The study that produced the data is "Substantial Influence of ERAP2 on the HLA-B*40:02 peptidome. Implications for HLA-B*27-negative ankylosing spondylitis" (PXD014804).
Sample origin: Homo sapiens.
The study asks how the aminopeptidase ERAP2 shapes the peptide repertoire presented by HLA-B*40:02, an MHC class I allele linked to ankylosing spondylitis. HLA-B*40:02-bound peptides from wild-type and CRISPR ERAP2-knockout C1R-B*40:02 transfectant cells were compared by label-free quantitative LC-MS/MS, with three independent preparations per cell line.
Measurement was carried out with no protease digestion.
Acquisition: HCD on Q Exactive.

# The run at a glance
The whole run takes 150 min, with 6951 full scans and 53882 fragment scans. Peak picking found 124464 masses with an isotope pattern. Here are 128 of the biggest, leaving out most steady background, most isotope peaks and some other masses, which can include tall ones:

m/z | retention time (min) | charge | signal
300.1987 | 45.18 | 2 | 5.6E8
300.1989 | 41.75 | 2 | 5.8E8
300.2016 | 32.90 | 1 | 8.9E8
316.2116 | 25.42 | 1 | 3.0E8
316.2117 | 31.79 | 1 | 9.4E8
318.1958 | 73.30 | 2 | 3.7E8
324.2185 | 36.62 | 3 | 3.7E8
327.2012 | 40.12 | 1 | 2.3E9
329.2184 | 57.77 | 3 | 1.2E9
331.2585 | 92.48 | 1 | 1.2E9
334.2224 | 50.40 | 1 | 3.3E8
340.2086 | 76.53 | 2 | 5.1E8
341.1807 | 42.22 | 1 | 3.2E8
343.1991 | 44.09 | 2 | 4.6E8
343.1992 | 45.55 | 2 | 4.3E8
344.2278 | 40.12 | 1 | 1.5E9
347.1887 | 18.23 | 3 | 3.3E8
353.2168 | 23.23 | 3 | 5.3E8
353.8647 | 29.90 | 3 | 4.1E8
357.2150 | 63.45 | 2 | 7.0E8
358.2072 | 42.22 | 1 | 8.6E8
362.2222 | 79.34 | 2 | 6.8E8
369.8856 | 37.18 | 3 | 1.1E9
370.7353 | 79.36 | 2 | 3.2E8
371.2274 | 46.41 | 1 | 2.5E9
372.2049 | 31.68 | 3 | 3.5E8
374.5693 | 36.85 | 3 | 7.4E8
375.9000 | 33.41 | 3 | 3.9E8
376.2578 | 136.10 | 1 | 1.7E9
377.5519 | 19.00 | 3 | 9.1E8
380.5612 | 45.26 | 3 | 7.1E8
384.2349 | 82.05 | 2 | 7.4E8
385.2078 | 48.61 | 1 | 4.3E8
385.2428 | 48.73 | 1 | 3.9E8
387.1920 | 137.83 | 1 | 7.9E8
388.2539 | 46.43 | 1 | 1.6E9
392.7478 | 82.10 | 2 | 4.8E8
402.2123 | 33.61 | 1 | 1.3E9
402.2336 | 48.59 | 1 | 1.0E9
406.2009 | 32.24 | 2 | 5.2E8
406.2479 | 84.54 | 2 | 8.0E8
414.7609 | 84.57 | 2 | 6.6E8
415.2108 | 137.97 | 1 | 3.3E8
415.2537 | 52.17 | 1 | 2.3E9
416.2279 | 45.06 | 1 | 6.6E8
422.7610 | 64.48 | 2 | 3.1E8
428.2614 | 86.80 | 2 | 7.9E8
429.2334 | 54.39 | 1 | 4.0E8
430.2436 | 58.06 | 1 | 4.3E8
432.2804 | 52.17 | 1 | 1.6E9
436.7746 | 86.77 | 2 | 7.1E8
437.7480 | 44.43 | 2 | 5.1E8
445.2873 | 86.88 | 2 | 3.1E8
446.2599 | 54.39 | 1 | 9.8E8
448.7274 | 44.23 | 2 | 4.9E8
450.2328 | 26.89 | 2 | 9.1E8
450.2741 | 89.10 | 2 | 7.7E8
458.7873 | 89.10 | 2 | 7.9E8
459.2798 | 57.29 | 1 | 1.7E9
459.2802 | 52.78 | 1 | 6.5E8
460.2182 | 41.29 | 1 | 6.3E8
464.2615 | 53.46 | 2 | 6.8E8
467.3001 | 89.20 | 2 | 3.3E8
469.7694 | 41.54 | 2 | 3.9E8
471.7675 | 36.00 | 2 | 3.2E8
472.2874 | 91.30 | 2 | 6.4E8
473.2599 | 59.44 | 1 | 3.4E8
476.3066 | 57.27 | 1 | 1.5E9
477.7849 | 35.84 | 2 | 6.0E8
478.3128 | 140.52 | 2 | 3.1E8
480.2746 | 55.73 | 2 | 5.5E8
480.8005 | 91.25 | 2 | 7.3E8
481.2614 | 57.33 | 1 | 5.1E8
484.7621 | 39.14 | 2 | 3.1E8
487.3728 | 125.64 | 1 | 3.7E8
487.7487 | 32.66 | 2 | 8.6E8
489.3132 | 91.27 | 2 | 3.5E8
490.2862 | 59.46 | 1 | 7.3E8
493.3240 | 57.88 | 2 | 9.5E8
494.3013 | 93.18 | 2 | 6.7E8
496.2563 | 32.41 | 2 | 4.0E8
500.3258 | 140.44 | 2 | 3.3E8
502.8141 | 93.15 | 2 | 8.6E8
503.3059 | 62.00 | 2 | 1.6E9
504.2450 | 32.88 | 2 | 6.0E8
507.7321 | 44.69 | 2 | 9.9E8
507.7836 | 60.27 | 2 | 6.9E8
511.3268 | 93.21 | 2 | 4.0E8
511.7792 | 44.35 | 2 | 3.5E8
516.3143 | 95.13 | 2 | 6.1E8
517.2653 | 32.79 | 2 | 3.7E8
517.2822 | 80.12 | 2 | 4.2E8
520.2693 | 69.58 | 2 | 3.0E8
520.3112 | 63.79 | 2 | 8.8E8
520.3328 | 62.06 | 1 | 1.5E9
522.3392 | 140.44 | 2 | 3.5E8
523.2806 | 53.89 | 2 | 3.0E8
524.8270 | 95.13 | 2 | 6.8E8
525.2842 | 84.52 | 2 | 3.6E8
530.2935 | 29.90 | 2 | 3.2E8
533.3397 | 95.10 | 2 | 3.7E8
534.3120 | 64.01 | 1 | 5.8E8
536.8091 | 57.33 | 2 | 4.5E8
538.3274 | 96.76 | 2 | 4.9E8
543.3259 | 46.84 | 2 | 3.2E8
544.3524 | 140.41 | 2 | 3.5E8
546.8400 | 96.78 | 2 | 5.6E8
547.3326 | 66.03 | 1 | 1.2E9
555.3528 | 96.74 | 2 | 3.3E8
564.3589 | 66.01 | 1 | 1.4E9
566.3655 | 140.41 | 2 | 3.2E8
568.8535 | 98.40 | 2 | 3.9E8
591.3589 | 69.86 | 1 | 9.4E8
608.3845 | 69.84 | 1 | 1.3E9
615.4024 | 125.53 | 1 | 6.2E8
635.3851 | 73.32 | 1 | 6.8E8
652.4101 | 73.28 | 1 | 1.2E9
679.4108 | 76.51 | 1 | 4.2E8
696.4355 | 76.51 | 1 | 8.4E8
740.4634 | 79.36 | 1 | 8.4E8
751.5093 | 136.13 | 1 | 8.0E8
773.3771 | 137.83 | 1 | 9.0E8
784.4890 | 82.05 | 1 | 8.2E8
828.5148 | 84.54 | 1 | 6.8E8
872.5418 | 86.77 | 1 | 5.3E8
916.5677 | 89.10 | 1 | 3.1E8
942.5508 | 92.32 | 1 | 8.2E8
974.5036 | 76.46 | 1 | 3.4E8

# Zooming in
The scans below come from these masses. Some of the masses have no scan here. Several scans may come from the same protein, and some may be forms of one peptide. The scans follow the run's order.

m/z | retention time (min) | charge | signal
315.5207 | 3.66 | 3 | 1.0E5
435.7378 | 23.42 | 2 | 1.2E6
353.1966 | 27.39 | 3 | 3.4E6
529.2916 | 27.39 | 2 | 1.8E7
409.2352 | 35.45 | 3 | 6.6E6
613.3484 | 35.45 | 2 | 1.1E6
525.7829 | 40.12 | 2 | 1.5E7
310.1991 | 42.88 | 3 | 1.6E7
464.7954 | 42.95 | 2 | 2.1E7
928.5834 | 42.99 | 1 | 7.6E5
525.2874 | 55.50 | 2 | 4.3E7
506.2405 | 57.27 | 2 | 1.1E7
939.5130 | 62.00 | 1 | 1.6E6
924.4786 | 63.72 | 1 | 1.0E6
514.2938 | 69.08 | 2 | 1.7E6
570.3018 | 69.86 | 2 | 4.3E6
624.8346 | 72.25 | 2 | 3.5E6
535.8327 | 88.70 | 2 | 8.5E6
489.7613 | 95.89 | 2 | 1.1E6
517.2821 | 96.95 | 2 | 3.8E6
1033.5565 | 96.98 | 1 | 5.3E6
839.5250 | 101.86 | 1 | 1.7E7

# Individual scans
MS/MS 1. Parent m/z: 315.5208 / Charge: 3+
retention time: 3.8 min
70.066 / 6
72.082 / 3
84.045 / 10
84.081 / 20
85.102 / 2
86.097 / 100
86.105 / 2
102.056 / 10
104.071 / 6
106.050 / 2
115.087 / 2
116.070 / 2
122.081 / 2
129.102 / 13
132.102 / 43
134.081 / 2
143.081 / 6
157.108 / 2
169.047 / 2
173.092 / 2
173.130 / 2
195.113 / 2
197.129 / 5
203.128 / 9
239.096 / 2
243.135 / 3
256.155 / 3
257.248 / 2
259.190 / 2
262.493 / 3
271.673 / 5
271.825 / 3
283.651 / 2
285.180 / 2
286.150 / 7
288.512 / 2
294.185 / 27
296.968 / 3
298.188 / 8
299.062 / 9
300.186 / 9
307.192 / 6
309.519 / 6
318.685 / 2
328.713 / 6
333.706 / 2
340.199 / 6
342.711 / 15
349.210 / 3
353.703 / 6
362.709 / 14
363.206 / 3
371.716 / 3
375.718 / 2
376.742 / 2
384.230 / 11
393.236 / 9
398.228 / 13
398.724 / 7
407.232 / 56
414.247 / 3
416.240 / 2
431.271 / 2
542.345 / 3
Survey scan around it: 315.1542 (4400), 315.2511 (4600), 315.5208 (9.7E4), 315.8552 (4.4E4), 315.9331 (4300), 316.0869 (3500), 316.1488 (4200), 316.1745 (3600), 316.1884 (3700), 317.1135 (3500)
Best candidate: REKKAAEL
Est. probability: 90%
From: NADH dehydrogenase [ubiquinone] 1 beta subcomplex subunit 7 (NDUFB7, P17568)
Annotation:
y1: 132.10
b2: 286.15
b3: 414.25
b4: 542.35
b4^2+: 271.67
b5^2+: 307.19
b6^2+: 342.71
b7^2+: 407.23
y2-H2O: 243.14
b5-H2O^2+: 298.19
b6-H2O^2+: 333.71
b7-H2O^2+: 398.23
b7-NH3^2+: 398.72
p-H2O^3+: 309.52
int. AA-CO: 115.09
int. AA: 143.08
imm(E-H2O): 84.05
imm(K-NH3): 84.08
imm(L/I): 86.10
imm(E): 102.06

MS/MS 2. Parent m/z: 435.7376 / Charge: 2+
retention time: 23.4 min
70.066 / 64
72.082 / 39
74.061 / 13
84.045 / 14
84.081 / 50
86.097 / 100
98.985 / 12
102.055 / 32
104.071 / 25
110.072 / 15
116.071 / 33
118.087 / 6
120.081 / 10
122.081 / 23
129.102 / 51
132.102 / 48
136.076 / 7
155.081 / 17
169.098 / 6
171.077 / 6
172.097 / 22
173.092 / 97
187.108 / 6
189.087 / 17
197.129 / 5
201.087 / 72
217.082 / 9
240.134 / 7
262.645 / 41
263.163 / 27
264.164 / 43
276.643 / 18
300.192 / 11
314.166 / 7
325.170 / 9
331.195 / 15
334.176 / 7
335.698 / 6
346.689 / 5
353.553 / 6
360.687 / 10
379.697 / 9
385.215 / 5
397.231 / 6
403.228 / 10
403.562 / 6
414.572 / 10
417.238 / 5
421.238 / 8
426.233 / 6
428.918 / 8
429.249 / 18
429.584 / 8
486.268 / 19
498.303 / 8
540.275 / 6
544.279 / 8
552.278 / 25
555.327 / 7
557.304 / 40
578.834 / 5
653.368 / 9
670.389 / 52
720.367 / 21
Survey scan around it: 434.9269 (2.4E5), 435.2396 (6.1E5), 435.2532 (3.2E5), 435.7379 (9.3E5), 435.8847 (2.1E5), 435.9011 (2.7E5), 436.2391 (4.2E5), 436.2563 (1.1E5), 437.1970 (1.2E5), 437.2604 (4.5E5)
Best candidate: AELAKGQGP
Est. probability: 99%
From: NADH dehydrogenase [ubiquinone] 1 beta subcomplex subunit 7 (NDUFB7, P17568)
Annotation:
y1: 116.07
y2: 173.09
y5: 486.27
y6: 557.30
y7: 670.39
y7^2+: 335.70
b2: 201.09
y2-H2O: 155.08
y6-NH3: 540.28
y7-NH3: 653.37
imm(P): 70.07
imm(E-H2O): 84.05
imm(K-NH3): 84.08
imm(L/I): 86.10
imm(E): 102.06

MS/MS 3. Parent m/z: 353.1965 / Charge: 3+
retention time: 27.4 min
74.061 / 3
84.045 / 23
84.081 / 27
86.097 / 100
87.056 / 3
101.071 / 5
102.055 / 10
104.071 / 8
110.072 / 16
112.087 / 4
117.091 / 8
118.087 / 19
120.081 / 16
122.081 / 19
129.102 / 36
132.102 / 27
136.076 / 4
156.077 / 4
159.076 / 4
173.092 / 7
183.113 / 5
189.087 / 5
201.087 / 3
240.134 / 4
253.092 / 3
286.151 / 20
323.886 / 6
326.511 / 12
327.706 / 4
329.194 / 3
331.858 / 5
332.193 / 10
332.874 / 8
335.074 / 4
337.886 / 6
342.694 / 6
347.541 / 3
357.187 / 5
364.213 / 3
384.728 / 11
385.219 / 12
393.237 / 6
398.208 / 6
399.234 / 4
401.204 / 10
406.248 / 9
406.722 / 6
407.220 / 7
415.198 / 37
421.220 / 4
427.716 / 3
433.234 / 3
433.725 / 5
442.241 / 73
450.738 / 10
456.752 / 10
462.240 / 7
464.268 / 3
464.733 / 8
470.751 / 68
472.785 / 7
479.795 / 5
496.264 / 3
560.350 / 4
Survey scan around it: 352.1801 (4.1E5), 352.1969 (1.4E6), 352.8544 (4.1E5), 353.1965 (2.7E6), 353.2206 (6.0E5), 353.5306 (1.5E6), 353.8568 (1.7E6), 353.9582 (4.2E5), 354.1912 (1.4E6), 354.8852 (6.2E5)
Best candidate: REVIRNDGV
Est. probability: 99%
From: General vesicular transport factor p115 (USO1, O60763)
Annotation:
y1: 118.09
b2: 286.15
b3: 385.22
b5^2+: 327.71
b6^2+: 384.73
b7^2+: 442.24
b8^2+: 470.75
b7-H2O^2+: 433.23
b7-NH3^2+: 433.73
b8-NH3^2+: 462.24
imm(E-H2O): 84.05
imm(L/I): 86.10
imm(N): 87.06
imm(E): 102.06
imm(R-NH3): 112.09

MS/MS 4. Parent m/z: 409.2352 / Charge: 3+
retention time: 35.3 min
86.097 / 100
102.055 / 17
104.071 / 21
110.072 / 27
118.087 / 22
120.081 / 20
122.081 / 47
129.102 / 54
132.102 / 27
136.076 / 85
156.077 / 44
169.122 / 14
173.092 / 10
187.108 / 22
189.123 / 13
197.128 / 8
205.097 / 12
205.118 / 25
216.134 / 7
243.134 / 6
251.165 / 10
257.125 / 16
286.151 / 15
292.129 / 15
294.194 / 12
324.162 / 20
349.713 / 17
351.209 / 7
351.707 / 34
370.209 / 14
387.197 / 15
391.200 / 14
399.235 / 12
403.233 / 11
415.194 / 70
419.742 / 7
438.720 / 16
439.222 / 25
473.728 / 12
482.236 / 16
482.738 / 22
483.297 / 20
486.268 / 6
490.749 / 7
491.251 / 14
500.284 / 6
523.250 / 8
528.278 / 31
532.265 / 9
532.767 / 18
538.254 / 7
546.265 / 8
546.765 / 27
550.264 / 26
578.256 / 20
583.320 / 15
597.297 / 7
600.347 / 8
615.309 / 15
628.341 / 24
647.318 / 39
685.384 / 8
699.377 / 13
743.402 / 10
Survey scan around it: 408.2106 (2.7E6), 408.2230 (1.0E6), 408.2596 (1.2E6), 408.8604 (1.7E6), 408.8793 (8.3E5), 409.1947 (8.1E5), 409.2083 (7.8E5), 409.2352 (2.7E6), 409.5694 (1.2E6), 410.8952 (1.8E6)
Best candidate: RELESKILTH
Est. probability: 99%
From: SUN domain-containing protein 2 (SUN2, Q9UH99)
Annotation:
y1: 156.08
y2: 257.13
y3: 370.21
y4: 483.30
y6^2+: 349.71
b2: 286.15
b3: 399.24
b4: 528.28
b5: 615.31
b6: 743.40
b5-H2O: 597.30
b7-H2O^2+: 419.74
a4: 500.28
p-H2O^3+: 403.23
imm(L/I): 86.10
imm(E): 102.06
imm(H): 110.07

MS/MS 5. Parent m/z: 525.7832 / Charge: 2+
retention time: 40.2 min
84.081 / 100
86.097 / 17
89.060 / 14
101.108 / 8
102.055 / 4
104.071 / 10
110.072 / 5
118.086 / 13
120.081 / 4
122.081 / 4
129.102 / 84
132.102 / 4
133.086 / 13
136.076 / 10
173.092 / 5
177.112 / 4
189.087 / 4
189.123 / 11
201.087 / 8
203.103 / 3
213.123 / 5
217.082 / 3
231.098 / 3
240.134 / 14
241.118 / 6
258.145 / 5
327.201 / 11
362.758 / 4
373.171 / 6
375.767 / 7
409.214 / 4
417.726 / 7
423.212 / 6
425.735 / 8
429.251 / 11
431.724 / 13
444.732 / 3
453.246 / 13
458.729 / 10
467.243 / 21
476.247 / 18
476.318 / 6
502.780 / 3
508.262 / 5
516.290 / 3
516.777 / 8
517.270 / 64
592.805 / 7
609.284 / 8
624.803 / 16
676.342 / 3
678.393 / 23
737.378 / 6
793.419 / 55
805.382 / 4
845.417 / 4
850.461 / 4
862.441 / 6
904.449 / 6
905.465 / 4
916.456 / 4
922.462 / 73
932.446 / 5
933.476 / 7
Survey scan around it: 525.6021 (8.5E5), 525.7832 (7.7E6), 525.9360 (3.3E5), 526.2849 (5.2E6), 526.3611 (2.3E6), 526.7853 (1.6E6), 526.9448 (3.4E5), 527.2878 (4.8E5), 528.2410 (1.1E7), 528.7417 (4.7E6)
Best candidate: KEDGRLYAV
Est. probability: 99%
From: Membrane-associated tyrosine- and threonine-specific cdc2-inhibitory kinase (PKMYT1, Q99640)
Annotation:
y1: 118.09
y2: 189.12
y6: 678.39
y7: 793.42
y8: 922.46
b2: 258.15
b3: 373.17
b7: 862.44
b7^2+: 431.72
b8: 933.48
b8^2+: 467.24
y8-H2O: 904.45
b2-H2O: 240.13
b2-NH3: 241.12
b7-NH3: 845.42
b7-NH3^2+: 423.21
b8-NH3: 916.46
b8-NH3^2+: 458.73
a1: 101.11
p-H2O^2+: 516.78
p-NH3^2+: 517.27
imm(K-NH3): 84.08
imm(L/I): 86.10
imm(E): 102.06
imm(Y): 136.08

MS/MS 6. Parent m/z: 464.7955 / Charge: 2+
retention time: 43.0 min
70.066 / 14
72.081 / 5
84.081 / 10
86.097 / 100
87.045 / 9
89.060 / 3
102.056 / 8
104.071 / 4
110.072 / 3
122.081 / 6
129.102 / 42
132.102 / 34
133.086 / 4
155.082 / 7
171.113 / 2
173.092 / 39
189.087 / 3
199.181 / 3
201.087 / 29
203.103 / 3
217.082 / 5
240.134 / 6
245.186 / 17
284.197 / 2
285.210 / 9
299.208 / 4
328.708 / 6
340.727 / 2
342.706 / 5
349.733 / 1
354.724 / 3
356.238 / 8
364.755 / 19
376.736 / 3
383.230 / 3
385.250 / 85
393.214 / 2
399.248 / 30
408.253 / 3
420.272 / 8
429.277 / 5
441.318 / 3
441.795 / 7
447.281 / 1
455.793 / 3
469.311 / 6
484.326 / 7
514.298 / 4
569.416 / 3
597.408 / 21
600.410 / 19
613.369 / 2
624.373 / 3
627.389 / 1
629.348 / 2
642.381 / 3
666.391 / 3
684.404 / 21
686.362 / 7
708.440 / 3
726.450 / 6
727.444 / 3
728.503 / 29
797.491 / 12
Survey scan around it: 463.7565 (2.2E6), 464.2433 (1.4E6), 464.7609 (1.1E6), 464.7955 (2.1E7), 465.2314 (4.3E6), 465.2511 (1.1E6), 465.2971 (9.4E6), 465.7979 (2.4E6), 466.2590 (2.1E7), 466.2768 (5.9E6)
Best candidate: AEKGKGLIL
Est. probability: 99%
From: Guanylate cyclase soluble subunit beta-1 (GUCY1B1, Q02153)
Annotation:
y1: 132.10
y2: 245.19
y6: 600.41
y7: 728.50
y7^2+: 364.76
y8^2+: 429.28
b2: 201.09
b5: 514.30
b7: 684.40
b7^2+: 342.71
b8: 797.49
b8^2+: 399.25
y7-NH3^2+: 356.24
y8-H2O^2+: 420.27
b7-H2O: 666.39
a2: 173.09
p-H2O^2+: 455.79
int. GL: 171.11
int. GLI: 284.20
int. KGL: 299.21
imm(K-NH3): 84.08
imm(L/I): 86.10
imm(E): 102.06

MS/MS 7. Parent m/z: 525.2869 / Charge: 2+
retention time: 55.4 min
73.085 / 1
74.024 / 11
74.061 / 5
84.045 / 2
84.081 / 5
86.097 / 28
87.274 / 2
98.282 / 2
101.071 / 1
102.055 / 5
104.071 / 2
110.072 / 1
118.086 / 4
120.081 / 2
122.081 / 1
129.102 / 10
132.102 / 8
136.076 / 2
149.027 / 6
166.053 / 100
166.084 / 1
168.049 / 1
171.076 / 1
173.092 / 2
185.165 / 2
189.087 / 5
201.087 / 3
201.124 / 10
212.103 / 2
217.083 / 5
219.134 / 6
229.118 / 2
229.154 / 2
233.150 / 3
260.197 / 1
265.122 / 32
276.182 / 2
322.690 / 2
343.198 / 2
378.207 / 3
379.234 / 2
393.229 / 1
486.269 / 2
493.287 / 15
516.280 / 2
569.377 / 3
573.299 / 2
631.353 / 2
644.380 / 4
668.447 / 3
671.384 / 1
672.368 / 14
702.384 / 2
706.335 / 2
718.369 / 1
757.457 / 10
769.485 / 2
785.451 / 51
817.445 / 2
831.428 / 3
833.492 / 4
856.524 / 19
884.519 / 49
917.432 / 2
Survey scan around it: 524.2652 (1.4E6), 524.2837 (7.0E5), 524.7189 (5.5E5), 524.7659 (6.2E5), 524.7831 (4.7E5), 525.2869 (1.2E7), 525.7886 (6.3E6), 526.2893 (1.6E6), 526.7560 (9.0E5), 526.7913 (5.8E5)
Best candidate: SELRSVLVM[Oxidation]
Est. probability: 99%
From: Membrane-associated tyrosine- and threonine-specific cdc2-inhibitory kinase (PKMYT1, Q99640)
Annotation:
y1: 166.05
y2: 265.12
y3: 378.21
y7: 833.49
b2: 217.08
b4: 486.27
b5: 573.30
b6: 672.37
b7: 785.45
b7^2+: 393.23
b8: 884.52
y2-CH4SO: 201.12
a2: 189.09
a7: 757.46
a8: 856.52
p-CH4SO^2+: 493.29
p-H2O^2+: 516.28
imm(E-H2O): 84.05
imm(L/I): 86.10
imm(E): 102.06

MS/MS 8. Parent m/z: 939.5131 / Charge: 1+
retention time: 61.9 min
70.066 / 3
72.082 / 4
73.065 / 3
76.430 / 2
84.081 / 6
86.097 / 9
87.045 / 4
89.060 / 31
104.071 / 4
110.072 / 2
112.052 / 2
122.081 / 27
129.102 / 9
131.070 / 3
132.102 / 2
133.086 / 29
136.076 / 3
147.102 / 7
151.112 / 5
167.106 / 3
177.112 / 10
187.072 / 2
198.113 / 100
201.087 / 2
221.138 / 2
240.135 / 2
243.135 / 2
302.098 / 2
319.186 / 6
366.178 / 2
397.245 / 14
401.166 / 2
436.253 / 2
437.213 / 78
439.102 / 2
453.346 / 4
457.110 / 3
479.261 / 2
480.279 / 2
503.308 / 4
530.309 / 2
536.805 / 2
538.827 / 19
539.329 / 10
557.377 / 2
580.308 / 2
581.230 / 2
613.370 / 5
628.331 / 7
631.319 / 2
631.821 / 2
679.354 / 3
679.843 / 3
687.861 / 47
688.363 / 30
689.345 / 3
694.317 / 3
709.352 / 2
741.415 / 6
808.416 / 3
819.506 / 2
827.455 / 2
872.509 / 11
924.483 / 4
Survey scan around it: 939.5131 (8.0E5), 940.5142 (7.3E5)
Best candidate: VEHLTEVL
Est. probability: 85%
Alternative assignments: something unlisted, probability 15%
From: Coiled-coil domain-containing protein 138 (CCDC138, Q96M89)
Annotation:
y1: 132.10
b3: 366.18
b4: 479.26
b5: 580.31
b6: 709.35
b7: 808.42
imm(V): 72.08
imm(L/I): 86.10
imm(H): 110.07

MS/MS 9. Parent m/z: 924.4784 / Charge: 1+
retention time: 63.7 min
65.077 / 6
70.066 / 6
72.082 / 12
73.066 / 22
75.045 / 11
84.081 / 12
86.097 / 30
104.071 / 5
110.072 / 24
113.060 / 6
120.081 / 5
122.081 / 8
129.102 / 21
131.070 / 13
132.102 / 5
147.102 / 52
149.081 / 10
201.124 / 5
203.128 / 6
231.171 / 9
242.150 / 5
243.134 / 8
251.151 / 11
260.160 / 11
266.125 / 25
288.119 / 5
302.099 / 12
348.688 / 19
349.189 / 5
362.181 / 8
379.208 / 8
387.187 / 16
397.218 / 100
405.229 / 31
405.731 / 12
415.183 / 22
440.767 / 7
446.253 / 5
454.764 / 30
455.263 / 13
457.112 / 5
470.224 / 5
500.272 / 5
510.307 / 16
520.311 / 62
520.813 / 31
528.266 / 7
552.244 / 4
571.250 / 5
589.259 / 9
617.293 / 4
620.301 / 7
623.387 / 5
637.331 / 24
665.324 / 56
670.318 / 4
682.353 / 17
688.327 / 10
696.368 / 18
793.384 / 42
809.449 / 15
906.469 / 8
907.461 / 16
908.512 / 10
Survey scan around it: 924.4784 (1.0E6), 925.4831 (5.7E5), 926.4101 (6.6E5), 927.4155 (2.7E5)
Best candidate: GEDIIHQL
Est. probability: 99%
From: WD repeat-containing protein 75 (WDR75, Q8IWA0)
Annotation:
y1: 132.10
y2: 260.16
y3: 397.22
y4: 510.31
y5: 623.39
b3: 302.10
b4: 415.18
b5: 528.27
b6: 665.32
b7: 793.38
y2-H2O: 242.15
y3-H2O: 379.21
a4: 387.19
a5: 500.27
a6: 637.33
p-H2O: 906.47
imm(L/I): 86.10
imm(H): 110.07

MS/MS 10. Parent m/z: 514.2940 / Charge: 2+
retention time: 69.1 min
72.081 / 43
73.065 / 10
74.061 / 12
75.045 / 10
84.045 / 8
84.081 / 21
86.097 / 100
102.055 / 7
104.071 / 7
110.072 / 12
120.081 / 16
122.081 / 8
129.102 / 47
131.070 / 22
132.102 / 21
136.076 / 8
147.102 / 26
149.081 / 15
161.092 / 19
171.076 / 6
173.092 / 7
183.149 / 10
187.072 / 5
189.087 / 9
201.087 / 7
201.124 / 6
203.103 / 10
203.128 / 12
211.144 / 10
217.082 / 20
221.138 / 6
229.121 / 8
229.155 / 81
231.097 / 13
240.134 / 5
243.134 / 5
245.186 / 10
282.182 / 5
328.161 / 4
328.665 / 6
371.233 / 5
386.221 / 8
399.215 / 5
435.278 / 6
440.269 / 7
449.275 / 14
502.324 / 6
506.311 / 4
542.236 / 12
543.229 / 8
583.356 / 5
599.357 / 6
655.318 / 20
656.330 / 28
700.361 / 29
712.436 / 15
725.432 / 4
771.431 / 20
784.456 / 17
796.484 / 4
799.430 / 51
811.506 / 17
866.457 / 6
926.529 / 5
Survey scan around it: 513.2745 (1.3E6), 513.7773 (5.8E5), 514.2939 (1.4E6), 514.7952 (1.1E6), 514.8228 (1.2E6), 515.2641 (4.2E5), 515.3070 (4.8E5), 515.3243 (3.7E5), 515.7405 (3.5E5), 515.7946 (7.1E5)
Best candidate: TDVIRDVPL
Est. probability: 99%
From: F-box/LRR-repeat protein 18 (FBXL18, Q96ME1)
Annotation:
y1: 132.10
y2: 229.16
y5: 599.36
y6: 712.44
y7: 811.51
y8: 926.53
b2: 217.08
b6: 700.36
b7: 799.43
y2-H2O: 211.14
a1: 74.06
a2: 189.09
a7: 771.43
imm(V): 72.08
imm(L/I): 86.10

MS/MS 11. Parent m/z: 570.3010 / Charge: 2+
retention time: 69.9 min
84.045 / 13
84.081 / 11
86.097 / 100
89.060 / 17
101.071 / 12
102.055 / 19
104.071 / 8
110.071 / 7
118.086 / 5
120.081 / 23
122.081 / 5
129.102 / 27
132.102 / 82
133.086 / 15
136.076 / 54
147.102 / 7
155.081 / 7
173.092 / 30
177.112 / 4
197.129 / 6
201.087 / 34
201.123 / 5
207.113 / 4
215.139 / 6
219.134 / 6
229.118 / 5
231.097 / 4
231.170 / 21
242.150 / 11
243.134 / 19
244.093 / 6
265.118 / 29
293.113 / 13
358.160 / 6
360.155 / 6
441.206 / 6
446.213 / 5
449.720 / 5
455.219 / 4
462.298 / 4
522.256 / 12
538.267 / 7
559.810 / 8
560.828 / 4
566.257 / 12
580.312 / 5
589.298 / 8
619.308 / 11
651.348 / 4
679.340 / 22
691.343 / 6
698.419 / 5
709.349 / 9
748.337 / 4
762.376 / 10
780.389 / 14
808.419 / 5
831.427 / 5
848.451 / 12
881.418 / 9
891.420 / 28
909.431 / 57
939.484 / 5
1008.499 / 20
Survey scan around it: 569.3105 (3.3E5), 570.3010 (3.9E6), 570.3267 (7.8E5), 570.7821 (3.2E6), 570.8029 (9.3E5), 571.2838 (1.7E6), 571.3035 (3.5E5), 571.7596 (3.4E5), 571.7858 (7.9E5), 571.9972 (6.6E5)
Compared with scan 8, this peptide measures about 200.08 Da heavier. Shared peaks include that scan's y1. Moved by the same mass: scan 8's b3 to 566.26 (b5 here), b4 to 679.34 (b6 here), b5 to 780.39 (b7 here), b6 to 909.43 (b8 here), b7 to 1008.50 (b9 here).
Best candidate: AEVEHLTEVL
Est. probability: 99%
From: Coiled-coil domain-containing protein 138 (CCDC138, Q96M89)
Annotation:
y1: 132.10
y2: 231.17
b2: 201.09
b5: 566.26
b6: 679.34
b7: 780.39
b8: 909.43
b8^2+: 455.22
b9: 1008.50
b7-H2O: 762.38
b8-H2O: 891.42
b8-H2O^2+: 446.21
a2: 173.09
a6: 651.35
int. LT-H2O: 197.13
int. EV-CO: 201.12
int. LT: 215.14
int. EV: 229.12
int. TE: 231.10
int. EVE: 358.16
imm(E-H2O): 84.05
imm(L/I): 86.10
imm(E): 102.06
imm(H): 110.07

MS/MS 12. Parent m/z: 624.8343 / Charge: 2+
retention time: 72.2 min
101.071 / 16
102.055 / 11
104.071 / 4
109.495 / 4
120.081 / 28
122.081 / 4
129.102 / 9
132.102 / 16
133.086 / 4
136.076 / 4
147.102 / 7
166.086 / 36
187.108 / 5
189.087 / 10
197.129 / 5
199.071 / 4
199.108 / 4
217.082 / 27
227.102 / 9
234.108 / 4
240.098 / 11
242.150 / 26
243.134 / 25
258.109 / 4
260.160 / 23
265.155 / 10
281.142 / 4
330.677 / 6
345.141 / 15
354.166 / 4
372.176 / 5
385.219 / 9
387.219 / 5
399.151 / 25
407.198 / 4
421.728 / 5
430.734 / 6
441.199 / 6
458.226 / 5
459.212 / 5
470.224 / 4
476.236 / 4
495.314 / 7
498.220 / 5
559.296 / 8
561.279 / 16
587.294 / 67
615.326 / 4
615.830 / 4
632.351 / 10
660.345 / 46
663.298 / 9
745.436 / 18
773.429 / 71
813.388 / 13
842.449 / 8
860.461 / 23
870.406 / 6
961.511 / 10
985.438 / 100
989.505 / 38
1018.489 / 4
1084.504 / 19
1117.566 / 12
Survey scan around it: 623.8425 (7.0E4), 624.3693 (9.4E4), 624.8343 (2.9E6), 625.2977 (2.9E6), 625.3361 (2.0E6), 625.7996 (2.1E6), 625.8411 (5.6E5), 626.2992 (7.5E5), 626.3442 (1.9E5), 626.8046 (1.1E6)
Best candidate: REFQVISEQL
Est. probability: 99%
From: Vasculin (GPBP1, Q86WP2)
Annotation:
y1: 132.10
y2: 260.16
y4: 476.24
b4: 561.28
b5: 660.35
b5^2+: 330.68
b6: 773.43
b6^2+: 387.22
b7: 860.46
b7^2+: 430.73
b8: 989.51
b9: 1117.57
y2-H2O: 242.15
y2-NH3: 243.13
y3-NH3: 372.18
y4-H2O: 458.23
y4-NH3: 459.21
b7-H2O: 842.45
b7-H2O^2+: 421.73
a5: 632.35
a6: 745.44
a8: 961.51
p-H2O^2+: 615.83
int. SEQ: 345.14
imm(Q): 101.07
imm(E): 102.06
imm(F): 120.08

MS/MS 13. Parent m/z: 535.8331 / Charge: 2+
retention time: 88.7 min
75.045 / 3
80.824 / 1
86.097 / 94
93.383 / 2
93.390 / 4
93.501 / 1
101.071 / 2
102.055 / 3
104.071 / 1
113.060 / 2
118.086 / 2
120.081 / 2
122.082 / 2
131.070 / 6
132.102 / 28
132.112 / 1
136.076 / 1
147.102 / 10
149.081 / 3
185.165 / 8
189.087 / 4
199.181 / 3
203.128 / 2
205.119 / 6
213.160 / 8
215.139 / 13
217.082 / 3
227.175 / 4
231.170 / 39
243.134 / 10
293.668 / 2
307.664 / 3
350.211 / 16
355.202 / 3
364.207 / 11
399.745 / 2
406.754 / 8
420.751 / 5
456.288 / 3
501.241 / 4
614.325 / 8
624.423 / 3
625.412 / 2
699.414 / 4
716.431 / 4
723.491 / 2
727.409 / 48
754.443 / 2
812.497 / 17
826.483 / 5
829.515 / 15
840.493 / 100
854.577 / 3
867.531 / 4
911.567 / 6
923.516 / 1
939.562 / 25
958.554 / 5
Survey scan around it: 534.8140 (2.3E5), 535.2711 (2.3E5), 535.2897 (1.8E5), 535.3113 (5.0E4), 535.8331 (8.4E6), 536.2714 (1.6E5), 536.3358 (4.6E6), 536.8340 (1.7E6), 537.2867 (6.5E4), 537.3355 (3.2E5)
Best candidate: SEQRLLIVL
Est. probability: 99%
From: Exocyst complex component 2 (EXOC2, Q96KP1)
Annotation:
y1: 132.10
y2: 231.17
y7: 854.58
b2: 217.08
b4: 501.24
b5: 614.33
b5^2+: 307.66
b6: 727.41
b6^2+: 364.21
b7: 840.49
b7^2+: 420.75
b8: 939.56
y2-H2O: 213.16
b6-H2O^2+: 355.20
a2: 189.09
a6: 699.41
a7: 812.50
a8: 911.57
int. LL-CO: 199.18
int. LL: 227.18
imm(L/I): 86.10
imm(Q): 101.07
imm(E): 102.06

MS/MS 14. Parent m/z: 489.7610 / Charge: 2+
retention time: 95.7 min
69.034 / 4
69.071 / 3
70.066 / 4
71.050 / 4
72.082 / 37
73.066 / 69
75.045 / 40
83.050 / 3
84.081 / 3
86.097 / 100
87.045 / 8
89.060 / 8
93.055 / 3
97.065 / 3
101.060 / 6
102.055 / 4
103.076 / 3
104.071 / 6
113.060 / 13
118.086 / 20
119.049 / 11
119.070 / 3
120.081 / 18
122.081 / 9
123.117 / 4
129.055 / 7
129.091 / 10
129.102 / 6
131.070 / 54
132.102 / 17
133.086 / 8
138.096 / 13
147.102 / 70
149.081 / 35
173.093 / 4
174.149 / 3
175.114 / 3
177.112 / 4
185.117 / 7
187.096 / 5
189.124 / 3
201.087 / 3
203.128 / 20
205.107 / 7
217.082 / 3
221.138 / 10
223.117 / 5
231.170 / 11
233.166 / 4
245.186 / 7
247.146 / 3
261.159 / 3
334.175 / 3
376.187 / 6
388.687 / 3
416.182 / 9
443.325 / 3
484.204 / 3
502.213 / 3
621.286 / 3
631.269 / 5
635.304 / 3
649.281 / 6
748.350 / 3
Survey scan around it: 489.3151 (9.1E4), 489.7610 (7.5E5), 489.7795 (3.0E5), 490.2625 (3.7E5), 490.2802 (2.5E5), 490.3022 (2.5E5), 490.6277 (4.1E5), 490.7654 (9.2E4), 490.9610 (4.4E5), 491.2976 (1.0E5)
Best candidate: AEDSVFVIV
Est. probability: 70%
Alternative assignments: something unlisted, probability 30%
From: WD repeat-containing protein 75 (WDR75, Q8IWA0), if the peptide is right
Annotation:
y1: 118.09
y2: 231.17
b2: 201.09
b5: 502.21
b6: 649.28
b7: 748.35
b5-H2O: 484.20
b6-H2O: 631.27
a2: 173.09
a6: 621.29
int. SVF: 334.18
imm(V): 72.08
imm(L/I): 86.10
imm(E): 102.06
imm(F): 120.08

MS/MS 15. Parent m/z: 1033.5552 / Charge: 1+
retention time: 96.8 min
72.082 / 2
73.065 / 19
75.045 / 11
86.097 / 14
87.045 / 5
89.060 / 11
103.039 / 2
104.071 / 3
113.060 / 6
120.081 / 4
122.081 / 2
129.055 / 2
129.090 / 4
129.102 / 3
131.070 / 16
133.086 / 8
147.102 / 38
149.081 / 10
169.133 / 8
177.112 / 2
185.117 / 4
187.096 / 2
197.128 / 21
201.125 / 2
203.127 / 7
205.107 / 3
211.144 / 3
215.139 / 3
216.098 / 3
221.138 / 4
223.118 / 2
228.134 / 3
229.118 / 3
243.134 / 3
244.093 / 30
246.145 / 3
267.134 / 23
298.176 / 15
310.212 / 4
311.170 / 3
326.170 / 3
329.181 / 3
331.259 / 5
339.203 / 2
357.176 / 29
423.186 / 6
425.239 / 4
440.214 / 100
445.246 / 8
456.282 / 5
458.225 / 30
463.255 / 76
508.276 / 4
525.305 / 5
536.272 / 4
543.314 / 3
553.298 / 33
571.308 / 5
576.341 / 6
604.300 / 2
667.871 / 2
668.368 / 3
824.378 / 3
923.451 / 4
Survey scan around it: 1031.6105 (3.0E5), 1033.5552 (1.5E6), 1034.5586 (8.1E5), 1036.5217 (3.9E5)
Best candidate: NEITIPVTF
Est. probability: 99%
From: Heat shock protein beta-1 (HSPB1, P04792)
Annotation:
y2: 267.13
y4: 463.26
y5: 576.34
b2: 244.09
b3: 357.18
b4: 458.23
b5: 571.31
y4-H2O: 445.25
b4-H2O: 440.21
b5-H2O: 553.30
a2: 216.10
a3: 329.18
a5: 543.31
int. PV-CO: 169.13
int. PV: 197.13
int. VT: 201.13
int. IP: 211.14
int. IT: 215.14
int. EI: 243.13
int. PVT: 298.18
int. IPV: 310.21
imm(V): 72.08
imm(L/I): 86.10
imm(F): 120.08

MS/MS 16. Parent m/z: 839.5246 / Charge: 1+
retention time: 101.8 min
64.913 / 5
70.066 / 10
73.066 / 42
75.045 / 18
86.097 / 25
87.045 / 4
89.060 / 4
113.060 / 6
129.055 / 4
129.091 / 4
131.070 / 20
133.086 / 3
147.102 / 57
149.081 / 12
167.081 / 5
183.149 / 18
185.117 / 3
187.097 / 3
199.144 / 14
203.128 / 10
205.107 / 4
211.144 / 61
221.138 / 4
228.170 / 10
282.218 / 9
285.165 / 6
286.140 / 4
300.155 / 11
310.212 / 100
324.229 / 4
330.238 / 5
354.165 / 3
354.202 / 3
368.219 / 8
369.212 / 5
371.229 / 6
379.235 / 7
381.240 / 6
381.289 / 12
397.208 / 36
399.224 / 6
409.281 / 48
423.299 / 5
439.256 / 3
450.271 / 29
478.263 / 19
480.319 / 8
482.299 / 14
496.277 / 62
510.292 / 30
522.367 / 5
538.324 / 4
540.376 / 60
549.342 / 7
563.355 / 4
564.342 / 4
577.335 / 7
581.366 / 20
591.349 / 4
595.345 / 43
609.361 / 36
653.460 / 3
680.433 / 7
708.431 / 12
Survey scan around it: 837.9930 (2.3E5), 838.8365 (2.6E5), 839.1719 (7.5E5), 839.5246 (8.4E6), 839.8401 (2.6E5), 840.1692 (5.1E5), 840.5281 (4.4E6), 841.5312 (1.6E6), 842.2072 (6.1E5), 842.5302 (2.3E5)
Best candidate: ADIPLVVL
Est. probability: 99%
From: Tudor domain-containing protein 7 (TDRD7, Q8NHU6)
Annotation:
y3: 330.24
y5: 540.38
y6: 653.46
b3: 300.16
b4: 397.21
b5: 510.29
b6: 609.36
b7: 708.43
b6-H2O: 591.35
a4: 369.21
a5: 482.30
a6: 581.37
a7: 680.43
int. PLV: 310.21
int. IPL: 324.23
int. PLVV: 409.28
int. IPLV: 423.30
int. DIPL: 439.26
imm(P): 70.07
imm(L/I): 86.10

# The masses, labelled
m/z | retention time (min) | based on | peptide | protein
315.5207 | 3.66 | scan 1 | REKKAAEL | NDUFB7
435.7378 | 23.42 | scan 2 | AELAKGQGP | NDUFB7
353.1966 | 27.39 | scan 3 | REVIRNDGV | USO1
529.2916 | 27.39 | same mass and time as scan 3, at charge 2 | REVIRNDGV | USO1
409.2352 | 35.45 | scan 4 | RELESKILTH | SUN2
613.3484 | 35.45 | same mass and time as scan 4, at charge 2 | RELESKILTH | SUN2
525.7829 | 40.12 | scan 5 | KEDGRLYAV | PKMYT1
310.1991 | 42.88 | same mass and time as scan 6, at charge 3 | AEKGKGLIL | GUCY1B1
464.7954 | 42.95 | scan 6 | AEKGKGLIL | GUCY1B1
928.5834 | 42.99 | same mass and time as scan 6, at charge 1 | AEKGKGLIL | GUCY1B1
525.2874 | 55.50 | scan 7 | SELRSVLVM[Oxidation] | PKMYT1
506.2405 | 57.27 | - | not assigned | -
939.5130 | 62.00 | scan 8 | VEHLTEVL | CCDC138
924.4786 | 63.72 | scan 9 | GEDIIHQL | WDR75
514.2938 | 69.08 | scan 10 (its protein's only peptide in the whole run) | TDVIRDVPL | FBXL18 (rests on one peptide)
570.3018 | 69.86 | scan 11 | AEVEHLTEVL | CCDC138
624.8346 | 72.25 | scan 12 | REFQVISEQL | GPBP1
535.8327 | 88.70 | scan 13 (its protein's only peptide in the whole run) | SEQRLLIVL | EXOC2 (rests on one peptide)
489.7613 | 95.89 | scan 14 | AEDSVFVIV (uncertain) | WDR75, if the peptide is right
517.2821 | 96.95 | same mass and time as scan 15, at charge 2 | NEITIPVTF | HSPB1
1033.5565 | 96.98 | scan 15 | NEITIPVTF | HSPB1
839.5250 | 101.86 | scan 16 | ADIPLVVL | TDRD7

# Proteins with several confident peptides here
- Scans 1 and 2: 2 peptides of NADH dehydrogenase [ubiquinone] 1 beta subcomplex subunit 7 (NDUFB7, P17568). These scans cover residues 115-128 of its 137 residues.
- Scans 5 and 7: 2 peptides of Membrane-associated tyrosine- and threonine-specific cdc2-inhibitory kinase (PKMYT1, Q99640). These scans cover residues 130-138 and 330-338 of its 499 residues.
- Scans 8 and 11: 2 peptides of Coiled-coil domain-containing protein 138 (CCDC138, Q96M89). These scans cover residues 249-258 of its 665 residues.